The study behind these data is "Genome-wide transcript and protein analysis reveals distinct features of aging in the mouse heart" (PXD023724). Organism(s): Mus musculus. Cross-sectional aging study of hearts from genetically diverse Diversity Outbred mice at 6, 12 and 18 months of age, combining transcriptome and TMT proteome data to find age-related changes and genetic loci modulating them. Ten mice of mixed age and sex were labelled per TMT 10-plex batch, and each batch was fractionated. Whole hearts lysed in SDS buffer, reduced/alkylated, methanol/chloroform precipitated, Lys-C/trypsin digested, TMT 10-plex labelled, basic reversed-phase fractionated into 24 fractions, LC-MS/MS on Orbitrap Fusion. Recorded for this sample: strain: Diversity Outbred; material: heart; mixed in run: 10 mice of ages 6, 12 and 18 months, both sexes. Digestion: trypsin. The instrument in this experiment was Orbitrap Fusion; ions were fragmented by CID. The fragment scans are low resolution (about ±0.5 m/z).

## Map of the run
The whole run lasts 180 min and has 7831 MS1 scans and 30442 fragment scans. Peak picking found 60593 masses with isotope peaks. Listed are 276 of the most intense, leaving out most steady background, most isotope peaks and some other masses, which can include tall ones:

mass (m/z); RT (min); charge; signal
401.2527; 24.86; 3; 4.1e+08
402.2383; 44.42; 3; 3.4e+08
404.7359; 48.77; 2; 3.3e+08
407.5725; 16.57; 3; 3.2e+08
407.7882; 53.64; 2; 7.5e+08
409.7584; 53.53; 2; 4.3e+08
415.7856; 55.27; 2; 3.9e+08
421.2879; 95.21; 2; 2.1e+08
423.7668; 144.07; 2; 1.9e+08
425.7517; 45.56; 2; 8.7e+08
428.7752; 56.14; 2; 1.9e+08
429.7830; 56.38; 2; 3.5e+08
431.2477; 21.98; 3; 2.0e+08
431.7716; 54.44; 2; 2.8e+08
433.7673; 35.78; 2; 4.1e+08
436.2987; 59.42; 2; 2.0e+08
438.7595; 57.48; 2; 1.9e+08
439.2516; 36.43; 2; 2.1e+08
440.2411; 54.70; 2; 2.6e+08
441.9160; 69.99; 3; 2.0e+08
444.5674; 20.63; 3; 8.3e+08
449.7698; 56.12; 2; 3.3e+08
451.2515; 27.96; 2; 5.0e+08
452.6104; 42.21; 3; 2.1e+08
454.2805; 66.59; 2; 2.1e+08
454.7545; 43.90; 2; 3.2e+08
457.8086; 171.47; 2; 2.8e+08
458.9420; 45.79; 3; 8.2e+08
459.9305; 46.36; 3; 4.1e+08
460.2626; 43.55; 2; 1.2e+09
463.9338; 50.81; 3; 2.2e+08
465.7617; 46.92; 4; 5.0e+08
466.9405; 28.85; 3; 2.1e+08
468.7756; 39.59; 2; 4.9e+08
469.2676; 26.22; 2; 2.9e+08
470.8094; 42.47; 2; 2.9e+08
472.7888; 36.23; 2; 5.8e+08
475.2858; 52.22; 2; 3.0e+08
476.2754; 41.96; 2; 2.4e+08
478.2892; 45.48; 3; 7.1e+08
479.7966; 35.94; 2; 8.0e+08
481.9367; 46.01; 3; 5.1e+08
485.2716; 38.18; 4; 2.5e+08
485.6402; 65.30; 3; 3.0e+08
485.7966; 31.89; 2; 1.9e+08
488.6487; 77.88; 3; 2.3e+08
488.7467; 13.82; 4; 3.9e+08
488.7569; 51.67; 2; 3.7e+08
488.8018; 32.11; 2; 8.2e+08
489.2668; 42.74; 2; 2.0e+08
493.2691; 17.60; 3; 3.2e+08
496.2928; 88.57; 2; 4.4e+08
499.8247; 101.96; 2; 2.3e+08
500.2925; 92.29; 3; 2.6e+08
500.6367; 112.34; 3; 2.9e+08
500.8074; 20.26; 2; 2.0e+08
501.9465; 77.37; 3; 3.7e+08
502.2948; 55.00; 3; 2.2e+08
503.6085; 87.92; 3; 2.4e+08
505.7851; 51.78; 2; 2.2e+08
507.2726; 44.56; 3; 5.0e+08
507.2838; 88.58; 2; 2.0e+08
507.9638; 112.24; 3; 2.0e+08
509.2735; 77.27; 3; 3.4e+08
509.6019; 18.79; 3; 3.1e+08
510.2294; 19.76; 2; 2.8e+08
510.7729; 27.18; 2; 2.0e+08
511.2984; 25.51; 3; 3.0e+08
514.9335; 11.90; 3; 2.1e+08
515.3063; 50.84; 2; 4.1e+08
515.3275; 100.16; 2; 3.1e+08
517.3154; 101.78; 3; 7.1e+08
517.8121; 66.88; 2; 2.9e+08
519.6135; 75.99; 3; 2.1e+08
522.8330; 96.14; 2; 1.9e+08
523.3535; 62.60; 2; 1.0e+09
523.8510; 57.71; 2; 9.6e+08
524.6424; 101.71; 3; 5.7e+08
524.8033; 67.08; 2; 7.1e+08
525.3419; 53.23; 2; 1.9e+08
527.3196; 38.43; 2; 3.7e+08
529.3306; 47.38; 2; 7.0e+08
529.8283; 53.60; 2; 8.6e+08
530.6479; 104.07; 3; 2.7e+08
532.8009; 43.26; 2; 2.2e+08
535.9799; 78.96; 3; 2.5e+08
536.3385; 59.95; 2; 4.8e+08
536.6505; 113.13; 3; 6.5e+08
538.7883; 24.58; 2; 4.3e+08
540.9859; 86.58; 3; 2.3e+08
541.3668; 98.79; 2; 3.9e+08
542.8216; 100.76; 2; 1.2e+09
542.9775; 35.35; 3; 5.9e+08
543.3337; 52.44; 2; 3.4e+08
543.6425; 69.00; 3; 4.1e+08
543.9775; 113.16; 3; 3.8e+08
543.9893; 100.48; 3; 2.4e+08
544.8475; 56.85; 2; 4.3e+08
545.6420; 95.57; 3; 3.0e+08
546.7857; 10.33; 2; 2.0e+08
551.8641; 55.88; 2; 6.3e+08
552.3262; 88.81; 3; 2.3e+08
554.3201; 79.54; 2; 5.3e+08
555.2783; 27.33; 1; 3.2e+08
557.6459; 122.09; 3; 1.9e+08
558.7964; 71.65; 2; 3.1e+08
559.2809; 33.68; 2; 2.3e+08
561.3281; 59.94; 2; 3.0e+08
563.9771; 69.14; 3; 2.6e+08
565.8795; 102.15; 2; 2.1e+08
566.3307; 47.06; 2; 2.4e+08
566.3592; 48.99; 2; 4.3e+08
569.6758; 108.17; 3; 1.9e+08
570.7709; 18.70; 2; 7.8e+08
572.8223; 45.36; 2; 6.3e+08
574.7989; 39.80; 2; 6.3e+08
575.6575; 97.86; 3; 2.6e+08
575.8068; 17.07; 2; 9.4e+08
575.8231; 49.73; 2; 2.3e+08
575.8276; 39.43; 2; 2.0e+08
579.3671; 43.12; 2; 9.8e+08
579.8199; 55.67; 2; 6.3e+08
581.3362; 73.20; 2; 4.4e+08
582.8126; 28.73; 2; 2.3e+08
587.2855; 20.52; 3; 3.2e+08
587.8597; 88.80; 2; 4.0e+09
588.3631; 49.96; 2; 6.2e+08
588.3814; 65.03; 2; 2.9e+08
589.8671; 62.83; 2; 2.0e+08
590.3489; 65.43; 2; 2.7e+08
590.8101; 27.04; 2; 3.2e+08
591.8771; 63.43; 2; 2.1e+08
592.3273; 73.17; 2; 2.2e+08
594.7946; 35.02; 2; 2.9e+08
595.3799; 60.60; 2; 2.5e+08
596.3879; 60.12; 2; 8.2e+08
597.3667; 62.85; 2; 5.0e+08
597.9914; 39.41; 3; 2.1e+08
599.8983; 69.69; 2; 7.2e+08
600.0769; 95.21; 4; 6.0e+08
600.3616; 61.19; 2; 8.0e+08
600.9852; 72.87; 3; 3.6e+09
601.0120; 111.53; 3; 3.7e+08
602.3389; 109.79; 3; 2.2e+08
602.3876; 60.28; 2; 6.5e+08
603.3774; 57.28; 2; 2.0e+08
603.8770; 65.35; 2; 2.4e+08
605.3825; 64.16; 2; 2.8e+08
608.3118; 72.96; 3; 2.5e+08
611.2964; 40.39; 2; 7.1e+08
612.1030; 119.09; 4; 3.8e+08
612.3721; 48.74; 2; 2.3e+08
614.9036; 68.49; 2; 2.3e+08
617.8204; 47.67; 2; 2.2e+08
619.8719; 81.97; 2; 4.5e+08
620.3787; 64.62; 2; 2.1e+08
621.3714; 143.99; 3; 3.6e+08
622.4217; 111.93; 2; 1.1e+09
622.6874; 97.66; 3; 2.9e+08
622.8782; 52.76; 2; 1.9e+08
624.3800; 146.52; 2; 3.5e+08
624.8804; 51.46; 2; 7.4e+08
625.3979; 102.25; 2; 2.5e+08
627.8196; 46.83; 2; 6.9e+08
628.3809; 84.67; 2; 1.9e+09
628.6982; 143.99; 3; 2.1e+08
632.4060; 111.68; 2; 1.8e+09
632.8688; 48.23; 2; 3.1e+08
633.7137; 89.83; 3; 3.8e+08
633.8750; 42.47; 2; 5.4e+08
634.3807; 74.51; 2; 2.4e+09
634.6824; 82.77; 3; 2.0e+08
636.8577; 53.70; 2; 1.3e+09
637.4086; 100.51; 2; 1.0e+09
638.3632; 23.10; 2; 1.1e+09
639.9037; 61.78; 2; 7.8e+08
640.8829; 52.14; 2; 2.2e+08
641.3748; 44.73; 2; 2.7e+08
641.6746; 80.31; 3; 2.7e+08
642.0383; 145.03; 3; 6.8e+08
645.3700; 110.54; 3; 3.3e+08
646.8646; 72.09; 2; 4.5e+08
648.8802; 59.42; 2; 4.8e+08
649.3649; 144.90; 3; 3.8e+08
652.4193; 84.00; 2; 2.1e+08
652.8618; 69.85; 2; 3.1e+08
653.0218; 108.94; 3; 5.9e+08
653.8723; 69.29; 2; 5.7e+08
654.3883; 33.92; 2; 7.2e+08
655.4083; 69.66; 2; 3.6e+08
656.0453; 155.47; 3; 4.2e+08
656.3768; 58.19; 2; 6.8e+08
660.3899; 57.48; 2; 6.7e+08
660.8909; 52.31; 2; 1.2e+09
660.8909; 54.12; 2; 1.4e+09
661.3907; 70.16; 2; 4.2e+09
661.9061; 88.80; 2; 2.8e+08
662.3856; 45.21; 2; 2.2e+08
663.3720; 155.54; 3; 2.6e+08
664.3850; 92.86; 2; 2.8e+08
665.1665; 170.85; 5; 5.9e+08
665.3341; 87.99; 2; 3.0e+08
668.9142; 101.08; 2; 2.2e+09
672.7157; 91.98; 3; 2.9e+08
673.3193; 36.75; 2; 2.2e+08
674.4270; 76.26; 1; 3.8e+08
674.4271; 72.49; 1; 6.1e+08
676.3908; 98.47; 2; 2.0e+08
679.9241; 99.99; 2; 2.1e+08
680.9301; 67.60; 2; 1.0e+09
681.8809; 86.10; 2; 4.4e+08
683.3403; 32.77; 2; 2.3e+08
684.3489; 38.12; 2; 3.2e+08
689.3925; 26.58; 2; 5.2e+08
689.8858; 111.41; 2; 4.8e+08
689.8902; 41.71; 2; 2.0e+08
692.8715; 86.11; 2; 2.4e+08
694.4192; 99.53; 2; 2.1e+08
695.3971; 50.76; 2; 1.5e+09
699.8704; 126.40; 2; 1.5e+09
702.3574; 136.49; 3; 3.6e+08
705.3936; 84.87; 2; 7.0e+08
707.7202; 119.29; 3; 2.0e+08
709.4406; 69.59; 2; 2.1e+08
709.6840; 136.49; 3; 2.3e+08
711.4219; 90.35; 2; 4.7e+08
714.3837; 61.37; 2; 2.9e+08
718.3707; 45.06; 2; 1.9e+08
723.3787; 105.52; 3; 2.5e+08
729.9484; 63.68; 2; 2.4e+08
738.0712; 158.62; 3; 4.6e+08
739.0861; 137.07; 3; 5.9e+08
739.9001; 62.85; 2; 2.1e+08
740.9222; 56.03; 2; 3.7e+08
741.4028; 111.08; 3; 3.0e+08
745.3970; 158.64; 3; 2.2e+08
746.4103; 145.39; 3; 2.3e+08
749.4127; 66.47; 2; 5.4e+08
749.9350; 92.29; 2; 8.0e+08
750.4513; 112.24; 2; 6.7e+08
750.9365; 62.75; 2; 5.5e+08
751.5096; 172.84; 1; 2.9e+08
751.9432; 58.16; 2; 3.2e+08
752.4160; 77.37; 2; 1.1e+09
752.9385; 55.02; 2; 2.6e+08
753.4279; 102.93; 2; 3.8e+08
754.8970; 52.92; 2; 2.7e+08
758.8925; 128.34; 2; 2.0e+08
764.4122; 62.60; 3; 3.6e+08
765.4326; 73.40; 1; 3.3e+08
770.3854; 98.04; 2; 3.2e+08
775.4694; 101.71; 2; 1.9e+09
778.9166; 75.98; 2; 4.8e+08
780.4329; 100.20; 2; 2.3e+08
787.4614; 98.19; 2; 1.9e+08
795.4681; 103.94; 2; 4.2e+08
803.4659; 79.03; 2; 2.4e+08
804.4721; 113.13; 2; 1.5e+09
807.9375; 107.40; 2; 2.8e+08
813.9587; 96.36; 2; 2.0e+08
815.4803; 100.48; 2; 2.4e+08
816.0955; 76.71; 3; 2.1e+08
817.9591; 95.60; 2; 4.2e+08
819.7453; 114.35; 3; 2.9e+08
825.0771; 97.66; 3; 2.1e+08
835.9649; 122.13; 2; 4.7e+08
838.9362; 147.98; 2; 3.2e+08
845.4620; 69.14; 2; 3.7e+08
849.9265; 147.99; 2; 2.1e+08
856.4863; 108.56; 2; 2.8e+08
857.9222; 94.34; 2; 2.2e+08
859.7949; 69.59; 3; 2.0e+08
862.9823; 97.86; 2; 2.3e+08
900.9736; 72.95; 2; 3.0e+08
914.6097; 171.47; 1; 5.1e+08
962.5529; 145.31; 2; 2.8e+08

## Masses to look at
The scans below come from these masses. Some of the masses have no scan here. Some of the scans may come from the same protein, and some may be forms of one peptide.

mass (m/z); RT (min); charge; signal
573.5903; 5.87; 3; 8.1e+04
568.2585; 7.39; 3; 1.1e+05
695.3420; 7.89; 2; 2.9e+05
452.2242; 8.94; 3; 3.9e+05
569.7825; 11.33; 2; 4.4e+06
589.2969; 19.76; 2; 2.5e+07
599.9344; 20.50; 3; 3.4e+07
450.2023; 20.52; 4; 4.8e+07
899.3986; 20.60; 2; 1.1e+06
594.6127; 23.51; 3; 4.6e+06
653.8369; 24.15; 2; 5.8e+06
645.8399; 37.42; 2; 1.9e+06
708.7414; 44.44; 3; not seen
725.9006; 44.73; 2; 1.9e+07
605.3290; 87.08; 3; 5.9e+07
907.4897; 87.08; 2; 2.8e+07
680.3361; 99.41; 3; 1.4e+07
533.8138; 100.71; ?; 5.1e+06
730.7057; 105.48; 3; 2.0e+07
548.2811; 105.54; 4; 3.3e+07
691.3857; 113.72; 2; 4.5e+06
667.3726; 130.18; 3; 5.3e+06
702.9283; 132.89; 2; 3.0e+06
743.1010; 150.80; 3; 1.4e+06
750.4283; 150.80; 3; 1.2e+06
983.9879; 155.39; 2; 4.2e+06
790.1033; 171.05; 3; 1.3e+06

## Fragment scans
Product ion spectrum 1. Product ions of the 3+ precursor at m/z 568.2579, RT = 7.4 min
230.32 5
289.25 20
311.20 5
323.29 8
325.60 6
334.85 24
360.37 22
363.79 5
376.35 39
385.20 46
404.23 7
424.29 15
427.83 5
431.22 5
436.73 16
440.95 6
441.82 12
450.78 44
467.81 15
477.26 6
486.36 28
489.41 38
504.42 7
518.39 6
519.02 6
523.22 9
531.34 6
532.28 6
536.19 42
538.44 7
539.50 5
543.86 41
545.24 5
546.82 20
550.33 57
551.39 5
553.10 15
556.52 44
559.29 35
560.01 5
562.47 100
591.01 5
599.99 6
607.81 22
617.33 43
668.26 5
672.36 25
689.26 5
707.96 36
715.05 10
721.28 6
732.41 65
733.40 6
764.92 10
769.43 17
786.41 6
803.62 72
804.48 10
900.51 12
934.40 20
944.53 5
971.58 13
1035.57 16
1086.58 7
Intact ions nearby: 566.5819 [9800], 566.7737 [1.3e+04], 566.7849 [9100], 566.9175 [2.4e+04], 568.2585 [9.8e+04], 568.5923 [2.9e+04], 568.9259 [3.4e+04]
Call: [TMT6plex]-GHEDTMADQEANR
Posterior probability: 0.99
From: Serum amyloid A-2 protein (Saa2, P05367)
Identified fragments:
ion	m/z
y2	289.25
b4^2	334.85
y3	360.37
b5^2	385.20
b2	424.29
b6-H2O^2	441.82
b6^2	450.78
y8^2	467.81
b7^2	486.36
y4	489.41
y9^2	518.39
b8^2	543.86
precursor-H2O^3	562.47
b9^2	607.81
y5	617.33
b4	668.26
b10^2	672.36
b11^2	707.96
y6	732.41
y6 iso1	733.40
b12^2	764.92
b5	769.43
y7-NH3	786.41
y7	803.62
y7 iso1	804.48
b6	900.51
y8	934.40
b7	971.58
y9	1035.57
b8	1086.58

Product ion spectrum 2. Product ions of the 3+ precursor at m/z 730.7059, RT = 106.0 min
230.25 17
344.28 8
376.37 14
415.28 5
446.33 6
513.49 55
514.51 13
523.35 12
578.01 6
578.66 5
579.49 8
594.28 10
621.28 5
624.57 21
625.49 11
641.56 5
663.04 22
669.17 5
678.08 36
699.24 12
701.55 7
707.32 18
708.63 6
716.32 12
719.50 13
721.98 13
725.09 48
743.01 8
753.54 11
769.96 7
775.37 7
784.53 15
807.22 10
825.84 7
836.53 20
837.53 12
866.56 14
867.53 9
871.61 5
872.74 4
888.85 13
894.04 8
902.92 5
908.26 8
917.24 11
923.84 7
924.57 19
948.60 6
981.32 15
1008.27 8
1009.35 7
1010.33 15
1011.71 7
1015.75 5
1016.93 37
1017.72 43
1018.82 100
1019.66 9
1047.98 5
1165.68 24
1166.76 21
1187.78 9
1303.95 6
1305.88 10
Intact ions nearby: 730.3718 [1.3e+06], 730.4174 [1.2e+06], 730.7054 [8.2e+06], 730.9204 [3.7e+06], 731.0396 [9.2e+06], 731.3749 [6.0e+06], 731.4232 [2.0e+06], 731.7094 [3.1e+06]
Call: [TMT6plex]-NAYEESLEHLETFK[TMT6plex] with a sodium ion in place of a proton (+21.982 Da) (unlocalised)
Posterior probability: 0.90
From: Myosin-6 (Myh6, Q02566) (or a close relative)
Identified fragments:
ion	m/z
b1	344.28
y1	376.37
b2	415.28
y2	523.35
y7^2	578.01
b8^2	594.28
y3	624.57
y3 iso1	625.49
b9^2	663.04
y9^2	678.08
b4	707.32
b10^2	719.50
precursor-H2O^3	725.09
y4	753.54
y11^2	807.22
b5	836.53
b5 iso1	837.53
y5	866.56
y5 iso1	867.53
y12^2	888.85
b13^2	908.26
b8	1187.78

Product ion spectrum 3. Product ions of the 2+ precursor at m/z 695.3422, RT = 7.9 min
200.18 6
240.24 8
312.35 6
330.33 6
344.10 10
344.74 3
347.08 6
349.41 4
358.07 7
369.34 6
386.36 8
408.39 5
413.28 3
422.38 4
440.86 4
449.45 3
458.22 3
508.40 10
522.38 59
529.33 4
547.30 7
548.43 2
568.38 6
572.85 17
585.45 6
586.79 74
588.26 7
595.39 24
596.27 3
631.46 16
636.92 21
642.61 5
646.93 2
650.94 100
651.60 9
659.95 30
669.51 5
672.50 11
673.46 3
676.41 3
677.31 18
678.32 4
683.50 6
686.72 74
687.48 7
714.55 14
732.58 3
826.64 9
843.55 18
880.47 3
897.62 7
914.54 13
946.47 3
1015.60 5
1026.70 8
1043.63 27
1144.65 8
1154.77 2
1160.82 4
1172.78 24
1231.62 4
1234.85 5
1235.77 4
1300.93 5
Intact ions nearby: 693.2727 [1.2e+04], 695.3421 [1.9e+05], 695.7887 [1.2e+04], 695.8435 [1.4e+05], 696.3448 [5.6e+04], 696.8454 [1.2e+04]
Call: [TMT6plex]-RQAEEAEEQA
Posterior probability: 0.99
From: Myosin-6 (Myh6, Q02566) (or a close relative)
Identified fragments:
ion	m/z
y2-H2O	200.18
b1	386.36
b7^2	522.38
y5-H2O	529.33
y5	547.30
y5 iso1	548.43
b3-NH3	568.38
b3	585.45
b8^2	586.79
b9^2	650.94
y6	676.41
precursor-H2O^2	686.72
b4	714.55
b5-NH3	826.64
b5	843.55
b6-NH3	897.62
b6	914.54
a7	1015.60
b7-NH3	1026.70
b7	1043.63
a8	1144.65
b8-H2O	1154.77
b8	1172.78

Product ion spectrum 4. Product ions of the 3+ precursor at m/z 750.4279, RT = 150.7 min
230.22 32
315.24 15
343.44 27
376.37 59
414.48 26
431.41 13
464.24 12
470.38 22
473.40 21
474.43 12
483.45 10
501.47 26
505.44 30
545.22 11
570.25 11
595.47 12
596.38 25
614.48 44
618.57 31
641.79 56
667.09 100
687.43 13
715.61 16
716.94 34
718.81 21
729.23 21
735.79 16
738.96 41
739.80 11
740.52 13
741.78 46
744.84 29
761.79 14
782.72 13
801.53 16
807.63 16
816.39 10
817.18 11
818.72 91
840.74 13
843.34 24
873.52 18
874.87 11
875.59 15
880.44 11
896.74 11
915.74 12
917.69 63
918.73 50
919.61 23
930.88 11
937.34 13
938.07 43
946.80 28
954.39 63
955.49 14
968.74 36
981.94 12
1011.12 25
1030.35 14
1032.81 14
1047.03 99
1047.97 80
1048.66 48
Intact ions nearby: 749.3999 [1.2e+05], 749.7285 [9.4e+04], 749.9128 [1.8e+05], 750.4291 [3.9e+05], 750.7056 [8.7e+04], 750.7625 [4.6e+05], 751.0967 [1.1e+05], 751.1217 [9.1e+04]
Call: no confident match

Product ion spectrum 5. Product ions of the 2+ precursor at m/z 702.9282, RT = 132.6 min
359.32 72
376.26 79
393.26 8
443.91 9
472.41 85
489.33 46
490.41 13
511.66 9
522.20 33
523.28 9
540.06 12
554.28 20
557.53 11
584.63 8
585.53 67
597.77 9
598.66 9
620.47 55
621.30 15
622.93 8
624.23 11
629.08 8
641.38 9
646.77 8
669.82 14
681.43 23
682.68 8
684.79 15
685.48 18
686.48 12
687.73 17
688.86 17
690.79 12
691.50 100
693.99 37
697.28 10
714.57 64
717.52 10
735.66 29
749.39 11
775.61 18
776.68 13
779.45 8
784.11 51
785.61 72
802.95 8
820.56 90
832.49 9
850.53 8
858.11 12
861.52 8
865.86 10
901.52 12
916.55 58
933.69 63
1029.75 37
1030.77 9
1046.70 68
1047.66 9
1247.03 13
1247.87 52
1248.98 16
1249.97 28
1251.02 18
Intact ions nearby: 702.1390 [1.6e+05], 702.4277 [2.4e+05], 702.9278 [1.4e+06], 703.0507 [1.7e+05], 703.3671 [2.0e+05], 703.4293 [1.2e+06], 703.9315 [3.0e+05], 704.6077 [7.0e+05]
Call: [TMT6plex]-ELIEAMLK[TMT6plex]
Posterior probability: 0.99
From: Lysosome membrane protein 2 (Scarb2, O35114)
Identified fragments:
ion	m/z
b1	359.32
y1	376.26
b2	472.41
y2	489.33
y2 iso1	490.41
a3	557.53
b3	585.53
y3	620.47
y3 iso1	621.30
y4	691.50
precursor-H2O^2	693.99
b4	714.57
b5	785.61
y5	820.56
b6	916.55
y6	933.69
b7	1029.75
b7 iso1	1030.77
y7	1046.70
y7 iso1	1047.66

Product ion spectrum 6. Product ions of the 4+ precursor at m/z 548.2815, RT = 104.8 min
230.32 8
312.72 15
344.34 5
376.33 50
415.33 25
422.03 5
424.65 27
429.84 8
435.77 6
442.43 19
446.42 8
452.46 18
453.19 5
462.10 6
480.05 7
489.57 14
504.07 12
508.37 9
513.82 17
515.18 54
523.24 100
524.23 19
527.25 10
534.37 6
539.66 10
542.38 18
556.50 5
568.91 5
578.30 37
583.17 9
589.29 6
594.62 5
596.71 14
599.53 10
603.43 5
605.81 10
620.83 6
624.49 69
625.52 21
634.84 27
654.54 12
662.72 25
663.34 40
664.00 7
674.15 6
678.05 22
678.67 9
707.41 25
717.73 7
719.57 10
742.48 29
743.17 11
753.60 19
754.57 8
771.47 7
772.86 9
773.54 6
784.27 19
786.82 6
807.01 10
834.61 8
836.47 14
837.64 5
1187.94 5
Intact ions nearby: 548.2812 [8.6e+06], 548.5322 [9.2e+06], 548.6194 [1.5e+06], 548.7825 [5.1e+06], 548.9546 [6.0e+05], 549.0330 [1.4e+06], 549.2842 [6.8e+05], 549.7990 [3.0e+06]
The same neutral mass as scan 2, at another charge. Shared peaks include scan 2's b9^2, b10^2, y1, y2, y3, y4, y9^2 and y11^2.
Call: [TMT6plex]-NAYEESLEHLETFK[TMT6plex], carrying a sodium ion in place of a proton (+21.982 Da) at an undetermined site
Posterior probability: 0.90
From: Myosin-6 (Myh6, Q02566) (or a close relative)
Identified fragments:
ion	m/z
y3^2	312.72
b1	344.34
y1	376.33
b2	415.33
y9^3	452.46
y2	523.24
y2 iso1	524.23
y7-H2O^2	568.91
b3 or y7^2	578.30
b8^2	594.62
y3	624.49
y3 iso1	625.52
y8^2	634.84
b9^2	662.72
y9^2	678.05
b4	707.41
b10^2	719.57
y10^2	742.48
y4	753.60
y4 iso1	754.57
b11^2	784.27
y11^2	807.01
b12^2	834.61
b5	836.47
b5 iso1	837.64

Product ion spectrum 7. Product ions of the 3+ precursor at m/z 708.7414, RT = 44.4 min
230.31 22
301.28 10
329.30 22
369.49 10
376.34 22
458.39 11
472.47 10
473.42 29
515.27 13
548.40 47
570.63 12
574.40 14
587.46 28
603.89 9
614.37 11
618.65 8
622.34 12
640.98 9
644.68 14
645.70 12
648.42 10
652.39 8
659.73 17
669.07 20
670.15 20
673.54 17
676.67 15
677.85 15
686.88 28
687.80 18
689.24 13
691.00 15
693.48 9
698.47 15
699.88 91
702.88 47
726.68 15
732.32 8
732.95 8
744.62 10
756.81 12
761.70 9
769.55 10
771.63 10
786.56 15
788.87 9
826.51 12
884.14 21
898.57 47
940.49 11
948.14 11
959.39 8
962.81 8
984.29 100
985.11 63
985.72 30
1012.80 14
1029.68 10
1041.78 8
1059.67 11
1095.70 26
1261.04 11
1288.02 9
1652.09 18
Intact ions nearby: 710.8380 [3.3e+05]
Call: [TMT6plex]-VSGTVISRPPGQENPK[TMT6plex]
Posterior probability: 0.99
From: Aspartate--tRNA ligase, mitochondrial (Dars2, Q8BIP0)
Identified fragments:
ion	m/z
a1	301.28
b1	329.30
y1	376.34
y2 or b3	473.42
b8^2	515.27
y8^2	548.40
b4	574.40
y3	587.46
b11^2	640.98
y10^2	670.15
b5	673.54
y4-H2O	698.47
precursor-H2O^3	702.88
y11^2	726.68
b13^2	769.55
b6	786.56
y15^2	898.57
b8	1029.68
y8	1095.70
y13 or b14	1652.09

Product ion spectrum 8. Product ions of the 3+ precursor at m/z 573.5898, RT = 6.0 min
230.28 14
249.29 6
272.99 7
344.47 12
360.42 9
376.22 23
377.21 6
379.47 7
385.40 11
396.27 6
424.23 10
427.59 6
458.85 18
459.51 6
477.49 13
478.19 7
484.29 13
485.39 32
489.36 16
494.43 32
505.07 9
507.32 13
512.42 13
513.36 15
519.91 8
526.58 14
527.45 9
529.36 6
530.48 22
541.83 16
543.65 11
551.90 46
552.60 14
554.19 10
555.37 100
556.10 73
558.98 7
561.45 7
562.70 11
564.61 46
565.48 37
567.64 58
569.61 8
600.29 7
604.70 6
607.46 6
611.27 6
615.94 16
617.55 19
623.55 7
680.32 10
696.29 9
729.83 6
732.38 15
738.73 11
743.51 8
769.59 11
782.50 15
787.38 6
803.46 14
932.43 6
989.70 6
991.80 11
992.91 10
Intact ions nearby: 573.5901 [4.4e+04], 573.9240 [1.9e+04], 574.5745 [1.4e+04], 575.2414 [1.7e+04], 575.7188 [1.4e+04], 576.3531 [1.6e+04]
Against scan 1, the neutral mass is about 16.00 Da heavier. Recurring here: that scan's b2, b5, b5^2, y3, y4, y5, y6 and y7. Moved by the same mass, divided by the ion's charge: that scan's b6^2 to 458.85, b7^2 to 494.43, b8^2 to 551.90, b9^2 to 615.94, b10^2 to 680.32.
Call: [TMT6plex]-GHEDTM[Oxidation]ADQEANR
Posterior probability: 0.99
From: Serum amyloid A-2 protein (Saa2, P05367)
Identified fragments:
ion	m/z
y3	360.42
b5^2	385.40
a2	396.27
b2	424.23
b6^2	458.85
b7-H2O^2	485.39
y4	489.36
b7^2	494.43
y9^2	526.58
b8^2	551.90
precursor-H2O^3	567.64
y5-NH3	600.29
b9^2	615.94
y5	617.55
b10^2	680.32
y6	732.38
b5	769.59
y7	803.46
y8-H2O	932.43

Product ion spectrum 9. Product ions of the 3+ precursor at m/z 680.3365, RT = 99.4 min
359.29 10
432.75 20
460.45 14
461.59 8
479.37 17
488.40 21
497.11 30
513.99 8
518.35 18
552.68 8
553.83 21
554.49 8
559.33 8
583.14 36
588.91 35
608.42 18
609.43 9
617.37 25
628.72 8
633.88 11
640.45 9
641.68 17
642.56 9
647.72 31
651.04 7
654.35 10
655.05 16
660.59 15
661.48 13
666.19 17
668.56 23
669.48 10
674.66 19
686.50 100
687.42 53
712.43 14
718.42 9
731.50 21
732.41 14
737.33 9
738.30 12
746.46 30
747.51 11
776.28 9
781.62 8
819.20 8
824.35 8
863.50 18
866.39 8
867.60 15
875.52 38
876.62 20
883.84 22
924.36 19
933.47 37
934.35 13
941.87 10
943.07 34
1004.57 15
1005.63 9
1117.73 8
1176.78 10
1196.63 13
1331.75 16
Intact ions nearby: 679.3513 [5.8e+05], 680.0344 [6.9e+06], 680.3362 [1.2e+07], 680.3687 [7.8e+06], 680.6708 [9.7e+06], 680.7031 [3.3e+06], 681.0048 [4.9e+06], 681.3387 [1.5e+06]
Call: [TMT6plex]-EEEDEMGAGVASGTAK[TMT6plex]
Posterior probability: 0.85
From: Phosphatidylinositol 4-kinase beta (Pi4kb, Q8BKC8)
Identified fragments:
ion	m/z
b1 or y1-NH3	359.29
y8^2	460.45
b2	488.40
b3	617.37
y12^2	654.35
b13-H2O^2	737.33
b13^2 or y6-NH3	746.46
y14^2	776.28

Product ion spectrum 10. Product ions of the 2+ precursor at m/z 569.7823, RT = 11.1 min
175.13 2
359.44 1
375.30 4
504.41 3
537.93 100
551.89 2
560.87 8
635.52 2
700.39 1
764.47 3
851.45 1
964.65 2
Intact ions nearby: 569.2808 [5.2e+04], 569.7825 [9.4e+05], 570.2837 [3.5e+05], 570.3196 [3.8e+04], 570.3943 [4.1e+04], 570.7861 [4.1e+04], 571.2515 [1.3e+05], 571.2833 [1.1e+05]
Call: [TMT6plex]-EM[Oxidation]EESIR
Posterior probability: 0.90
From: Glucosidase 2 subunit beta (Prkcsh, O08795)
Identified fragments:
ion	m/z
y1	175.13
y3	375.30
y4	504.41
precursor-H2O^2	560.87
b3	635.52
b4	764.47
b5	851.45
b6	964.65

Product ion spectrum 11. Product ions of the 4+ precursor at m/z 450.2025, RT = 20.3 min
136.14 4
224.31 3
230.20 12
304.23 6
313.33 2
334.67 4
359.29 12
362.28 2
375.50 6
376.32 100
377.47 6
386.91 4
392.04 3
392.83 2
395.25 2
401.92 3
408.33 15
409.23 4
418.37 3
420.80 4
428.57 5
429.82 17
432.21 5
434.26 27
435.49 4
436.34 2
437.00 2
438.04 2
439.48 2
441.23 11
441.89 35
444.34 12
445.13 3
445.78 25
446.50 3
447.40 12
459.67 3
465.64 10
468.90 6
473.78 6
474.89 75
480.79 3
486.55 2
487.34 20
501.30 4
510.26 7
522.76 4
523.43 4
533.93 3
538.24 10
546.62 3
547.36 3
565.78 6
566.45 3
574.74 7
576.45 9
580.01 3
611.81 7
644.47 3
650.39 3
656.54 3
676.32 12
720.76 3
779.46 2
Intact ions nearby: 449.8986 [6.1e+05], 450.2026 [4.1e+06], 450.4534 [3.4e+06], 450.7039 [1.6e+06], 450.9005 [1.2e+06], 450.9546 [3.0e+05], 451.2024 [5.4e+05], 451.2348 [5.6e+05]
Call: [TMT6plex]-EQYEEEM[Oxidation]EAK[TMT6plex] with a calcium ion in place of two protons (+37.947 Da) (unlocalised)
Posterior probability: 0.90
From: Myosin-6 (Myh6, Q02566)
Identified fragments:
ion	m/z
imm Y	136.14
b1	359.29
y1	376.32
y1 iso1	377.47
y2	447.40
b2	487.34
y6^2	510.26
b6^2	538.24
y3	576.45
b3	650.39
b8^2	676.32
b4	779.46

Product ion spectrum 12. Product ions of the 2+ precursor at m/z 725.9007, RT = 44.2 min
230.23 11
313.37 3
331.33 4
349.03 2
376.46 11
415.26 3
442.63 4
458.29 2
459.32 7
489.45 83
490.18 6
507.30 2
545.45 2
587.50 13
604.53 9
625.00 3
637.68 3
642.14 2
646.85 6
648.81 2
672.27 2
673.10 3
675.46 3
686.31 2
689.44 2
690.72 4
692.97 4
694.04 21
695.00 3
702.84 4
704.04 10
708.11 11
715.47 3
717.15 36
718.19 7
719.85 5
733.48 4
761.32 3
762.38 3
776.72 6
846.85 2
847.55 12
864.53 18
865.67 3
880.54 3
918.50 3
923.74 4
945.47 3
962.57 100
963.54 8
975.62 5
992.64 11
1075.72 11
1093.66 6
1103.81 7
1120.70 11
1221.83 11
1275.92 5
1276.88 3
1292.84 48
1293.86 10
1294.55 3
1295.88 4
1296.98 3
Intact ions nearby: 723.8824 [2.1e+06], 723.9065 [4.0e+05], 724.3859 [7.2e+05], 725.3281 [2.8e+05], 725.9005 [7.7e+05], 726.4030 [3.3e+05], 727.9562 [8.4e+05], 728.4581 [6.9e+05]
Call: [TMT6plex]-TQQMEDLK[TMT6plex]
Posterior probability: 0.99
From: Myosin-6 (Myh6, Q02566)
Identified fragments:
ion	m/z
b1	331.33
y1	376.46
b2	459.32
y2	489.45
b3 or y3-NH3	587.50
y3	604.53
y4-H2O	715.47
precursor-H2O^2	717.15
y4	733.48
b5	847.55
y5	864.53
y5 iso1	865.67
b6-NH3	945.47
b6	962.57
b6 iso1	963.54
y6-NH3	975.62
y6	992.64
b7	1075.72
y7	1120.70

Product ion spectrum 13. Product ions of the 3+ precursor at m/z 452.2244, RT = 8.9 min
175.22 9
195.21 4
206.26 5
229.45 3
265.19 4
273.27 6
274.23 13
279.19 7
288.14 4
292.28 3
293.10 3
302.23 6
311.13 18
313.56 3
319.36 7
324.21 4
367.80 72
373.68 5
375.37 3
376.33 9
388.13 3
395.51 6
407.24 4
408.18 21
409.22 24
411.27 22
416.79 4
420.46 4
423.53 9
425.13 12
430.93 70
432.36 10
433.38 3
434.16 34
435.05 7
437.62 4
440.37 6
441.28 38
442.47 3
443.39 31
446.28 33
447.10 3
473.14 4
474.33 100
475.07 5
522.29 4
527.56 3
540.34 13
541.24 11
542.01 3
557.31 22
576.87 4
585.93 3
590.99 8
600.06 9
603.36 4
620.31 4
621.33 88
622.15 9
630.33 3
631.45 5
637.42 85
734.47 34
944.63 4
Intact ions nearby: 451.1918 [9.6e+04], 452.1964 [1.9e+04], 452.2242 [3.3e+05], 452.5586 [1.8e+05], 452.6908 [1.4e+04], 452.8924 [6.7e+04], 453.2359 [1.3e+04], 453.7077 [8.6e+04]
Call: [TMT6plex]-EDM[Oxidation]PPEHVR
Posterior probability: 0.99
From: Pre-mRNA-processing-splicing factor 8 (Prpf8, Q99PV0)
Identified fragments:
ion	m/z
y1	175.22
y2	274.23
y5^2	319.36
y6^2	367.80
b5^2	408.18
y3	411.27
y7-H2O^2	432.36
y7^2	441.28
b2	474.33
y4-H2O	522.29
y4	540.34
b8^2	590.99
b3-H2O	603.36
b3	621.33
b3 iso1	622.15
y5	637.42
y6	734.47
b6	944.63

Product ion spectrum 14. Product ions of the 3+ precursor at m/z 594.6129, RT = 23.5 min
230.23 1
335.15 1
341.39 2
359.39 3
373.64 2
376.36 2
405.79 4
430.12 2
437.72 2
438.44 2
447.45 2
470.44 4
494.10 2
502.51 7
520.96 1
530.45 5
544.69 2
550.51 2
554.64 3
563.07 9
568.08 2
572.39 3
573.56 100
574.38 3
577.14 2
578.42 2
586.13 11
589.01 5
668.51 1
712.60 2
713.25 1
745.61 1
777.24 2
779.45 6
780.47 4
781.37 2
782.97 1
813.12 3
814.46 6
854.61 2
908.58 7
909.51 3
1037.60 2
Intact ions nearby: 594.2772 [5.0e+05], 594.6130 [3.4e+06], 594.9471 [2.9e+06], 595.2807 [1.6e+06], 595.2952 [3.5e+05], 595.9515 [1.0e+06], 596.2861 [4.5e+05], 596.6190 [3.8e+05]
Compared with scan 11, the neutral mass is about 15.96 Da lighter. Recurring here: scan 11's b4 and y2. Moved by the same mass, divided by the ion's charge: that scan's y6^2 to 502.51.
Call: [TMT6plex]-EQYEEEM[Oxidation]EAK[TMT6plex] with a sodium ion in place of a proton (+21.982 Da); the site is not settled
Posterior probability: 0.90
From: Myosin-6 (Myh6, Q02566)
Identified fragments:
ion	m/z
y5^2	437.72
y2	447.45
b2-NH3	470.44
y6^2	502.51
precursor-H2O^3	589.01
b4	779.45
b4 iso1	780.47
b5	908.58
b5 iso1	909.51
b6	1037.60

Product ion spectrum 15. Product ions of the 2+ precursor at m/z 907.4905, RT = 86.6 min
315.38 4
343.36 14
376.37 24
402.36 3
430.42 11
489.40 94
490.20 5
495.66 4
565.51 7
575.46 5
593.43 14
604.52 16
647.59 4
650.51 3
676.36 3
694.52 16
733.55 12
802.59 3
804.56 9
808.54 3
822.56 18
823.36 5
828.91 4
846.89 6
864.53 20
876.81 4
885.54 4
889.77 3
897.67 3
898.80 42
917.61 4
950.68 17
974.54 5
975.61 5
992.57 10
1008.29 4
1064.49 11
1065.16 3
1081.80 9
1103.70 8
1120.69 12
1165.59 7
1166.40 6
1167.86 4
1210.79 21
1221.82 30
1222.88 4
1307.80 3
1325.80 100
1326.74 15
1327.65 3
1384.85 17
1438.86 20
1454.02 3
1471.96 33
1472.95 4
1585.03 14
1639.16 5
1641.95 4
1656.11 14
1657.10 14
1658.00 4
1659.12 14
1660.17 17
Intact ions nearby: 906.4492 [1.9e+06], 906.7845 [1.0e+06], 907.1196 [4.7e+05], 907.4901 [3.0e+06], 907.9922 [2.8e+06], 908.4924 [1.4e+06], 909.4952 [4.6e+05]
Against scan 12, this peptide measures about 363.18 Da heavier. Recurring here: that scan's y1, y2, y3, y4, y5, y6 and y7. Moved by the same mass: that scan's b1 to 694.52 (b4 here), b2 to 822.56 (b5 here), b5 to 1210.79 (b8 here), b6 to 1325.80 (b9 here), b7 to 1438.86 (b10 here).
Call: [TMT6plex]-LSYTQQMEDLK[TMT6plex]
Posterior probability: 0.99
From: Myosin-6 (Myh6, Q02566)
Identified fragments:
ion	m/z
a1	315.38
b1	343.36
y1	376.37
a2	402.36
b2	430.42
y2	489.40
a3	565.51
b3-H2O	575.46
b3	593.43
y3	604.52
b4-H2O	676.36
b4	694.52
y4	733.55
b5-H2O	804.56
b5	822.56
y5	864.53
precursor-H2O^2	898.80
b6	950.68
y6-NH3	975.61
y6	992.57
b7	1081.80
y7-NH3	1103.70
y7	1120.69
b8	1210.79
y8	1221.82
y8 iso1	1222.88
b9-H2O	1307.80
b9	1325.80
b9 iso1	1326.74
y9	1384.85
b10	1438.86
y10	1471.96
y10 iso1	1472.95

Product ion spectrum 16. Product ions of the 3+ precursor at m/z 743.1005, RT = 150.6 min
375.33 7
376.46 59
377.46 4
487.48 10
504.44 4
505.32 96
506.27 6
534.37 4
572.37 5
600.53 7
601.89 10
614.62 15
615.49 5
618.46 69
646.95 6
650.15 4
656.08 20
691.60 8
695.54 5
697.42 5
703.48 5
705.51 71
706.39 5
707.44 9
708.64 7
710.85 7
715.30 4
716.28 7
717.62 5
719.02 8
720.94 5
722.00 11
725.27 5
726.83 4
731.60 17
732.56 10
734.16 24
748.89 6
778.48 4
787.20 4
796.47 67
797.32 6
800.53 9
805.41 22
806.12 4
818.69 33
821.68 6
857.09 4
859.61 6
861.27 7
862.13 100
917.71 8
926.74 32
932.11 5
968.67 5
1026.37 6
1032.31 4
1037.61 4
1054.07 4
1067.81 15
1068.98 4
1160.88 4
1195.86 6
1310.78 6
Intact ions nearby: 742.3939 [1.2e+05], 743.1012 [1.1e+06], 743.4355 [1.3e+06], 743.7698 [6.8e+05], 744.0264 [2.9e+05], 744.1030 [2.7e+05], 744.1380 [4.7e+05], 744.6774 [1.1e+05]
Call: [TMT6plex]-IASLPQEVQDVSLLEK[TMT6plex]
Posterior probability: 0.99
From: Regulation of nuclear pre-mRNA domain-containing protein 1B (Rprd1b, Q9CSU0)
Identified fragments:
ion	m/z
y1	376.46
y1 iso1	377.46
y2-H2O	487.48
y2	505.32
y2 iso1	506.27
y3-H2O	600.53
b4	614.62
b4 iso1	615.49
y3	618.46
b10-H2O^2	646.95
b10^2	656.08
b11^2	705.51
y4	731.60
y4 iso1	732.56
b13-H2O^2	796.47
b13^2	805.41
y5	818.69
b6-H2O	821.68
b14^2	862.13
y6	917.71
b15^2	926.74
b7	968.67
b8	1067.81
b8 iso1	1068.98
y8	1160.88
b9	1195.86
b10	1310.78

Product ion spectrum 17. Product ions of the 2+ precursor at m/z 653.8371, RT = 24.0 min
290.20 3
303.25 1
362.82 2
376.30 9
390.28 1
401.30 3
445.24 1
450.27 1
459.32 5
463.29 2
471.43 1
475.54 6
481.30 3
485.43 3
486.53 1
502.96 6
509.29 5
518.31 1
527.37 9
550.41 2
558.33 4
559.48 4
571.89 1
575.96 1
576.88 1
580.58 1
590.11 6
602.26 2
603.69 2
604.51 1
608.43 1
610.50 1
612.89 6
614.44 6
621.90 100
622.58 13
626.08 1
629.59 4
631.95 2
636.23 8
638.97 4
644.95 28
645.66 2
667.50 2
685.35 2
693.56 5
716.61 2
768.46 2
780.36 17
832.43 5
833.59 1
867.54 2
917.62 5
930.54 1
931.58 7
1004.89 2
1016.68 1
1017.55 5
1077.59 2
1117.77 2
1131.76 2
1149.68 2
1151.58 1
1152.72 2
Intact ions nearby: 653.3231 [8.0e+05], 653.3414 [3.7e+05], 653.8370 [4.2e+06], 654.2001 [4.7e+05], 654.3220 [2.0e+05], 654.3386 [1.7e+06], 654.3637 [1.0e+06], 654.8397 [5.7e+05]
Call: [Acetyl]-M[Oxidation]LSHSAM[Oxidation]VK[TMT6plex]
Posterior probability: 0.99
From: Myozenin-2 (Myoz2, Q9JJW5)
Identified fragments:
ion	m/z
y1	376.30
y6^2	459.32
y2	475.54
y7^2	502.96
b4-H2O	509.29
b4	527.37
y8^2	559.48
b5	614.44
y3	622.58
precursor-H2O^2	644.95
b6-H2O	667.50
y4	693.56
y5	780.36
b7	832.43
b7 iso1	833.59
y6	917.62
b8	931.58

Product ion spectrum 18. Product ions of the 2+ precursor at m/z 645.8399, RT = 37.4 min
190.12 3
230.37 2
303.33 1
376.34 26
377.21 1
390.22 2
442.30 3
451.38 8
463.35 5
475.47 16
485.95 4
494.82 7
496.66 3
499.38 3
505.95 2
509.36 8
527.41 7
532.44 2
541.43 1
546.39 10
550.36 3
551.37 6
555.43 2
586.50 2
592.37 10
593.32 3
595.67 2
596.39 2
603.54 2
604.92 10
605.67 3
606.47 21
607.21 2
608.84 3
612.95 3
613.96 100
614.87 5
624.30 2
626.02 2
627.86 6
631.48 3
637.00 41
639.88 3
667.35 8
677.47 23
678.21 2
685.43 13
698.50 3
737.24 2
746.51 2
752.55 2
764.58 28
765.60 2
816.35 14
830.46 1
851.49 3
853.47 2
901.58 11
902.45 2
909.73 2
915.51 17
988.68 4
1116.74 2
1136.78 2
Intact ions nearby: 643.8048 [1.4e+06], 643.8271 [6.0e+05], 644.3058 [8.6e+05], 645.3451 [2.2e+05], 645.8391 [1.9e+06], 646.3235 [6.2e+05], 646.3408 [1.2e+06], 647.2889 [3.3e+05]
Compared with scan 17, the neutral mass is about 15.99 Da lighter. Shared peaks include that scan's b4, y1 and y2. Moved by the same mass: scan 17's b7 to 816.35, b8 to 915.51, y3 to 606.47, y4 to 677.47, y5 to 764.58.
Call: [Acetyl]-M[Oxidation]LSHSAMVK[TMT6plex]
Posterior probability: 0.99
From: Myozenin-2 (Myoz2, Q9JJW5)
Identified fragments:
ion	m/z
b1	190.12
y1	376.34
y1 iso1	377.21
b3	390.22
y6^2	451.38
y2	475.47
y7^2	494.82
a4	499.38
b4-H2O	509.36
b4	527.41
y8^2	551.37
b5-H2O	596.39
y3	606.47
precursor-H2O^2	637.00
b6-H2O	667.35
y4	677.47
b6	685.43
y5-H2O	746.51
y5	764.58
y5 iso1	765.60
b7	816.35
y6	901.58
y6 iso1	902.45
b8	915.51
y7	988.68

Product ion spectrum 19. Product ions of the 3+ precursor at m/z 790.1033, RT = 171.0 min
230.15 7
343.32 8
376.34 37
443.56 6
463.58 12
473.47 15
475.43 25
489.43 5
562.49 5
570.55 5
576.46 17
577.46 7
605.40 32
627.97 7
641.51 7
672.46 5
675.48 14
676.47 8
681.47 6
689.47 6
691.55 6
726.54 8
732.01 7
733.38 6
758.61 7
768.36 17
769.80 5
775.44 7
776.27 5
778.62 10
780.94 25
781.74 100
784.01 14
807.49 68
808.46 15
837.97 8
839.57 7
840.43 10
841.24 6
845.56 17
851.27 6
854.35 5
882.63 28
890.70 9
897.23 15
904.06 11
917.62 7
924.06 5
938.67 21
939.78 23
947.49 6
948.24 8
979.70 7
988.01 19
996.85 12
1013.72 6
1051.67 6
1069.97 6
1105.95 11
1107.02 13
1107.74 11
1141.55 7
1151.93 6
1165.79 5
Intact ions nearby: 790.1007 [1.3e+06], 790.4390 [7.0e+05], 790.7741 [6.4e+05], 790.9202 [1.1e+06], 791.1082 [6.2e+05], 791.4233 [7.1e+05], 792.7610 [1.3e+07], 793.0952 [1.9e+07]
Call: [TMT6plex]-LFDSDPITVVLPEEVSK[TMT6plex] and a sodium ion in place of a proton (+21.982 Da), position not fixed by the fragments
Posterior probability: 0.90
From: Clusterin (Clu, Q06890)
Identified fragments:
ion	m/z
b1	343.32
y1	376.34
y2	463.58
y3	562.49
y8^2	576.46
b3	605.40
y4	691.55
y12^2	781.74
b5	807.49
b5 iso1	808.46
y14^2	882.63
b14^2	904.06
y6 or y15^2	939.78
b16-H2O^2	988.01
y16^2	1013.72

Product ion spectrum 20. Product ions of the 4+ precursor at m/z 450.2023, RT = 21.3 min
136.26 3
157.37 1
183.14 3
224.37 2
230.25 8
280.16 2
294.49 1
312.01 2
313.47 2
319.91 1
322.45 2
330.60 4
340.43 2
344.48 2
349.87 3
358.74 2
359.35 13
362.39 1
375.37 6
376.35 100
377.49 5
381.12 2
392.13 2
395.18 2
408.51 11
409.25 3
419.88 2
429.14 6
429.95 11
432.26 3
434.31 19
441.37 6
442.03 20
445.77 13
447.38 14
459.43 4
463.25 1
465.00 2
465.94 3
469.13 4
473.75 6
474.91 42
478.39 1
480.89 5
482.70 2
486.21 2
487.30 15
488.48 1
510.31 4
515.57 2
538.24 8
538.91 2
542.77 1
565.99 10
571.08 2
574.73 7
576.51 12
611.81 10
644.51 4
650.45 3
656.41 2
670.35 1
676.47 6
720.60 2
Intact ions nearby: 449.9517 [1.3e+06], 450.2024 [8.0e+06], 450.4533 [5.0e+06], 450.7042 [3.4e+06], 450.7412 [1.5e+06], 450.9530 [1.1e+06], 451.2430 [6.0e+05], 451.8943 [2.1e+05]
The same precursor as scan 11. Shared peaks include scan 11's b2, b3, b6^2, b8^2, y1, y2, y3 and y6^2.
Call: [TMT6plex]-EQYEEEM[Oxidation]EAK[TMT6plex], carrying a calcium ion in place of two protons (+37.947 Da) at an undetermined site
Posterior probability: 0.90
From: Myosin-6 (Myh6, Q02566)
Identified fragments:
ion	m/z
imm Y	136.26
b1 or y1-NH3	359.35
y1	376.35
y1 iso1	377.49
y2	447.38
a2	459.43
b2	487.30
b2 iso1	488.48
y6^2	510.31
b6^2	538.24
y7-H2O^2	565.99
y7^2	574.73
y3	576.51
b7^2	611.81
b3	650.45
y8^2	656.41
b8^2	676.47

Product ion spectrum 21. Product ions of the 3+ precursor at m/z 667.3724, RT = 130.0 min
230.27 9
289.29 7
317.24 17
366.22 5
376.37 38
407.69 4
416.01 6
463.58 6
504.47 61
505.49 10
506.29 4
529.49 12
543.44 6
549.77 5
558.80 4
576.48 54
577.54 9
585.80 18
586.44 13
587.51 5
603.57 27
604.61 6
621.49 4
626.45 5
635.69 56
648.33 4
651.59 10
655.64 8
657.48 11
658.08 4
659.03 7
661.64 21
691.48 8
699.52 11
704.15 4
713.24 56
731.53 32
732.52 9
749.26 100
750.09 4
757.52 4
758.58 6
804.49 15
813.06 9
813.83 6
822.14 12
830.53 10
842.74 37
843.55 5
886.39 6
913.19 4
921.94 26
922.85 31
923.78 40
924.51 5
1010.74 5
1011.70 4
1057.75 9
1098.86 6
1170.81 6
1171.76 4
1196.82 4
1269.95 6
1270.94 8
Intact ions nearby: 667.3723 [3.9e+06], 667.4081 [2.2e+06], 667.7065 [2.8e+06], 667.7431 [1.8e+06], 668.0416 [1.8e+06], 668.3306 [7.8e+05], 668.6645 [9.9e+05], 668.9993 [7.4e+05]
Call: [TMT6plex]-SPFSVGVSPSLDLSK[TMT6plex] with a sodium ion in place of a proton (+21.982 Da); the site is not settled
Posterior probability: 0.90
From: Filamin-A (Flna, Q8BTM8)
Identified fragments:
ion	m/z
a1	289.29
b1	317.24
y1	376.37
b3-H2O	543.44
y3	576.48
y3 iso1	577.54
b11-H2O^2	635.69
b4	648.33
precursor-H2O^3	661.64
b12^2 or y4	713.24
b6	804.49
b14^2	813.06
y14^2	842.74
y7	1010.74
y9	1196.82

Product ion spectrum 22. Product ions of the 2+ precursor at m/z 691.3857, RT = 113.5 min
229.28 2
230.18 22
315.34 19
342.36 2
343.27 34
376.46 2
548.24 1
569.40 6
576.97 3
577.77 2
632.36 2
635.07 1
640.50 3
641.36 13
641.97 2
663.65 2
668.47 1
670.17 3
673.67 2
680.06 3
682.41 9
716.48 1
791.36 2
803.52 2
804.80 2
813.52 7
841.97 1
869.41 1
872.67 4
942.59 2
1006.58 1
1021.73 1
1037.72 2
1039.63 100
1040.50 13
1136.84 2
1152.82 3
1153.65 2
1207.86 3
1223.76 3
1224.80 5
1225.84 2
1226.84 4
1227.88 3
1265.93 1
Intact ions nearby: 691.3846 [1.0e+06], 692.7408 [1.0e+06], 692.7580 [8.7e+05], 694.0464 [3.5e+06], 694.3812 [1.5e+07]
Call: [TMT6plex]-IPEFSSFVAR
Posterior probability: 0.99
From: Aspartate--tRNA ligase, mitochondrial (Dars2, Q8BIP0)
Identified fragments:
ion	m/z
a1	315.34
b1	343.27
b3	569.40
precursor-H2O^2	682.41
b4	716.48
b5	803.52
y7	813.52
b6-H2O	872.67
y9	1039.63
y9 iso1	1040.50
b9	1207.86

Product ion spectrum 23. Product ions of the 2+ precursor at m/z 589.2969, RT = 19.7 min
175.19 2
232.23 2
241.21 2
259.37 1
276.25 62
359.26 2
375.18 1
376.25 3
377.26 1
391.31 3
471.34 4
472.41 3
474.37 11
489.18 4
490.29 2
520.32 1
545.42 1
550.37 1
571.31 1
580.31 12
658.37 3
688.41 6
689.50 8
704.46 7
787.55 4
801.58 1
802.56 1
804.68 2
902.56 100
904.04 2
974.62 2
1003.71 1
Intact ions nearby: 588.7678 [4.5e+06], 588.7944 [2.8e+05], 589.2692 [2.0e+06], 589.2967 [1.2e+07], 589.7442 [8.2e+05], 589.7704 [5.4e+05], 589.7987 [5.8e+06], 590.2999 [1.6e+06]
Call: [TMT6plex]-EDALEDTR
Posterior probability: 0.99
From: Clusterin (Clu, Q06890)
Identified fragments:
ion	m/z
y1	175.19
y2	276.25
b1	359.26
y3	391.31
b2	474.37
b3	545.42
precursor-H2O^2	580.31
b4	658.37
y6	704.46
b5	787.55
b6	902.56

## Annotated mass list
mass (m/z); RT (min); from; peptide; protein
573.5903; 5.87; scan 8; [TMT6plex]-GHEDTM[Oxidation]ADQEANR; Saa2
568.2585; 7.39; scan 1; [TMT6plex]-GHEDTMADQEANR; Saa2
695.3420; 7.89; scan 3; [TMT6plex]-RQAEEAEEQA; Myh6 (or a close relative)
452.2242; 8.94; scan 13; [TMT6plex]-EDM[Oxidation]PPEHVR; Prpf8
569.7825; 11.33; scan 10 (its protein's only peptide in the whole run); [TMT6plex]-EM[Oxidation]EESIR; Prkcsh (rests on one peptide)
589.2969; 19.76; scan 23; [TMT6plex]-EDALEDTR; Clu
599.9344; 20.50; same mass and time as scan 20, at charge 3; [TMT6plex]-EQYEEEM[Oxidation]EAK[TMT6plex], carrying a calcium ion in place of two protons (+37.947 Da) at an undetermined site; Myh6
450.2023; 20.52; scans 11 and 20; [TMT6plex]-EQYEEEM[Oxidation]EAK[TMT6plex] plus a calcium ion in place of two protons (+37.947 Da), site not determined; Myh6
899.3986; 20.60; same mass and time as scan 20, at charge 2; [TMT6plex]-EQYEEEM[Oxidation]EAK[TMT6plex] + a calcium ion in place of two protons (+37.947 Da) (site open); Myh6
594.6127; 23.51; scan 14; [TMT6plex]-EQYEEEM[Oxidation]EAK[TMT6plex] and a sodium ion in place of a proton (+21.982 Da), position not fixed by the fragments; Myh6
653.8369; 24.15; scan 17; [Acetyl]-M[Oxidation]LSHSAM[Oxidation]VK[TMT6plex]; Myoz2
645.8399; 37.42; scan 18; [Acetyl]-M[Oxidation]LSHSAMVK[TMT6plex]; Myoz2
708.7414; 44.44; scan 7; [TMT6plex]-VSGTVISRPPGQENPK[TMT6plex]; Dars2
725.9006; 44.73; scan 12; [TMT6plex]-TQQMEDLK[TMT6plex]; Myh6
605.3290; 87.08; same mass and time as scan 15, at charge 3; [TMT6plex]-LSYTQQMEDLK[TMT6plex]; Myh6
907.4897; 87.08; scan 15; [TMT6plex]-LSYTQQMEDLK[TMT6plex]; Myh6
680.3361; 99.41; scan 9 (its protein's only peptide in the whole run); [TMT6plex]-EEEDEMGAGVASGTAK[TMT6plex]; Pi4kb (rests on one peptide)
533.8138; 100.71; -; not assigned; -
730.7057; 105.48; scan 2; [TMT6plex]-NAYEESLEHLETFK[TMT6plex] with a sodium ion in place of a proton (+21.982 Da); the site is not settled; Myh6 (or a close relative)
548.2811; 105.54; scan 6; [TMT6plex]-NAYEESLEHLETFK[TMT6plex] with a sodium ion in place of a proton (+21.982 Da) (unlocalised); Myh6 (or a close relative)
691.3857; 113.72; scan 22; [TMT6plex]-IPEFSSFVAR; Dars2
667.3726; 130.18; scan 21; [TMT6plex]-SPFSVGVSPSLDLSK[TMT6plex] + a sodium ion in place of a proton (+21.982 Da) (site open); Flna
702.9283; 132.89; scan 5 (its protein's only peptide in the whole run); [TMT6plex]-ELIEAMLK[TMT6plex]; Scarb2 (rests on one peptide)
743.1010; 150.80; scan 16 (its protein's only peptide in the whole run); [TMT6plex]-IASLPQEVQDVSLLEK[TMT6plex]; Rprd1b (rests on one peptide)
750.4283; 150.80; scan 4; not assigned; -
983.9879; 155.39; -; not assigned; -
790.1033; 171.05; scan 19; [TMT6plex]-LFDSDPITVVLPEEVSK[TMT6plex] plus a sodium ion in place of a proton (+21.982 Da), site not determined; Clu

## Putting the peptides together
- Scans 2, 3, 6, 11, 12, 14, 15 and 20: 5 peptides of Myosin-6 (Myh6, Q02566). These scans cover residues 1308-1318, 1347-1356, 1488-1501 and 1882-1891 of its 1938 residues. 2 of the peptides could also come from a close relative.
- Scans 7 and 22: 2 peptides of Aspartate--tRNA ligase, mitochondrial (Dars2, Q8BIP0). These scans cover residues 40-49 and 117-132 of its 653 residues.
- Scans 19 and 23: 2 peptides of Clusterin (Clu, Q06890). These scans cover residues 81-88 and 408-424 of its 448 residues.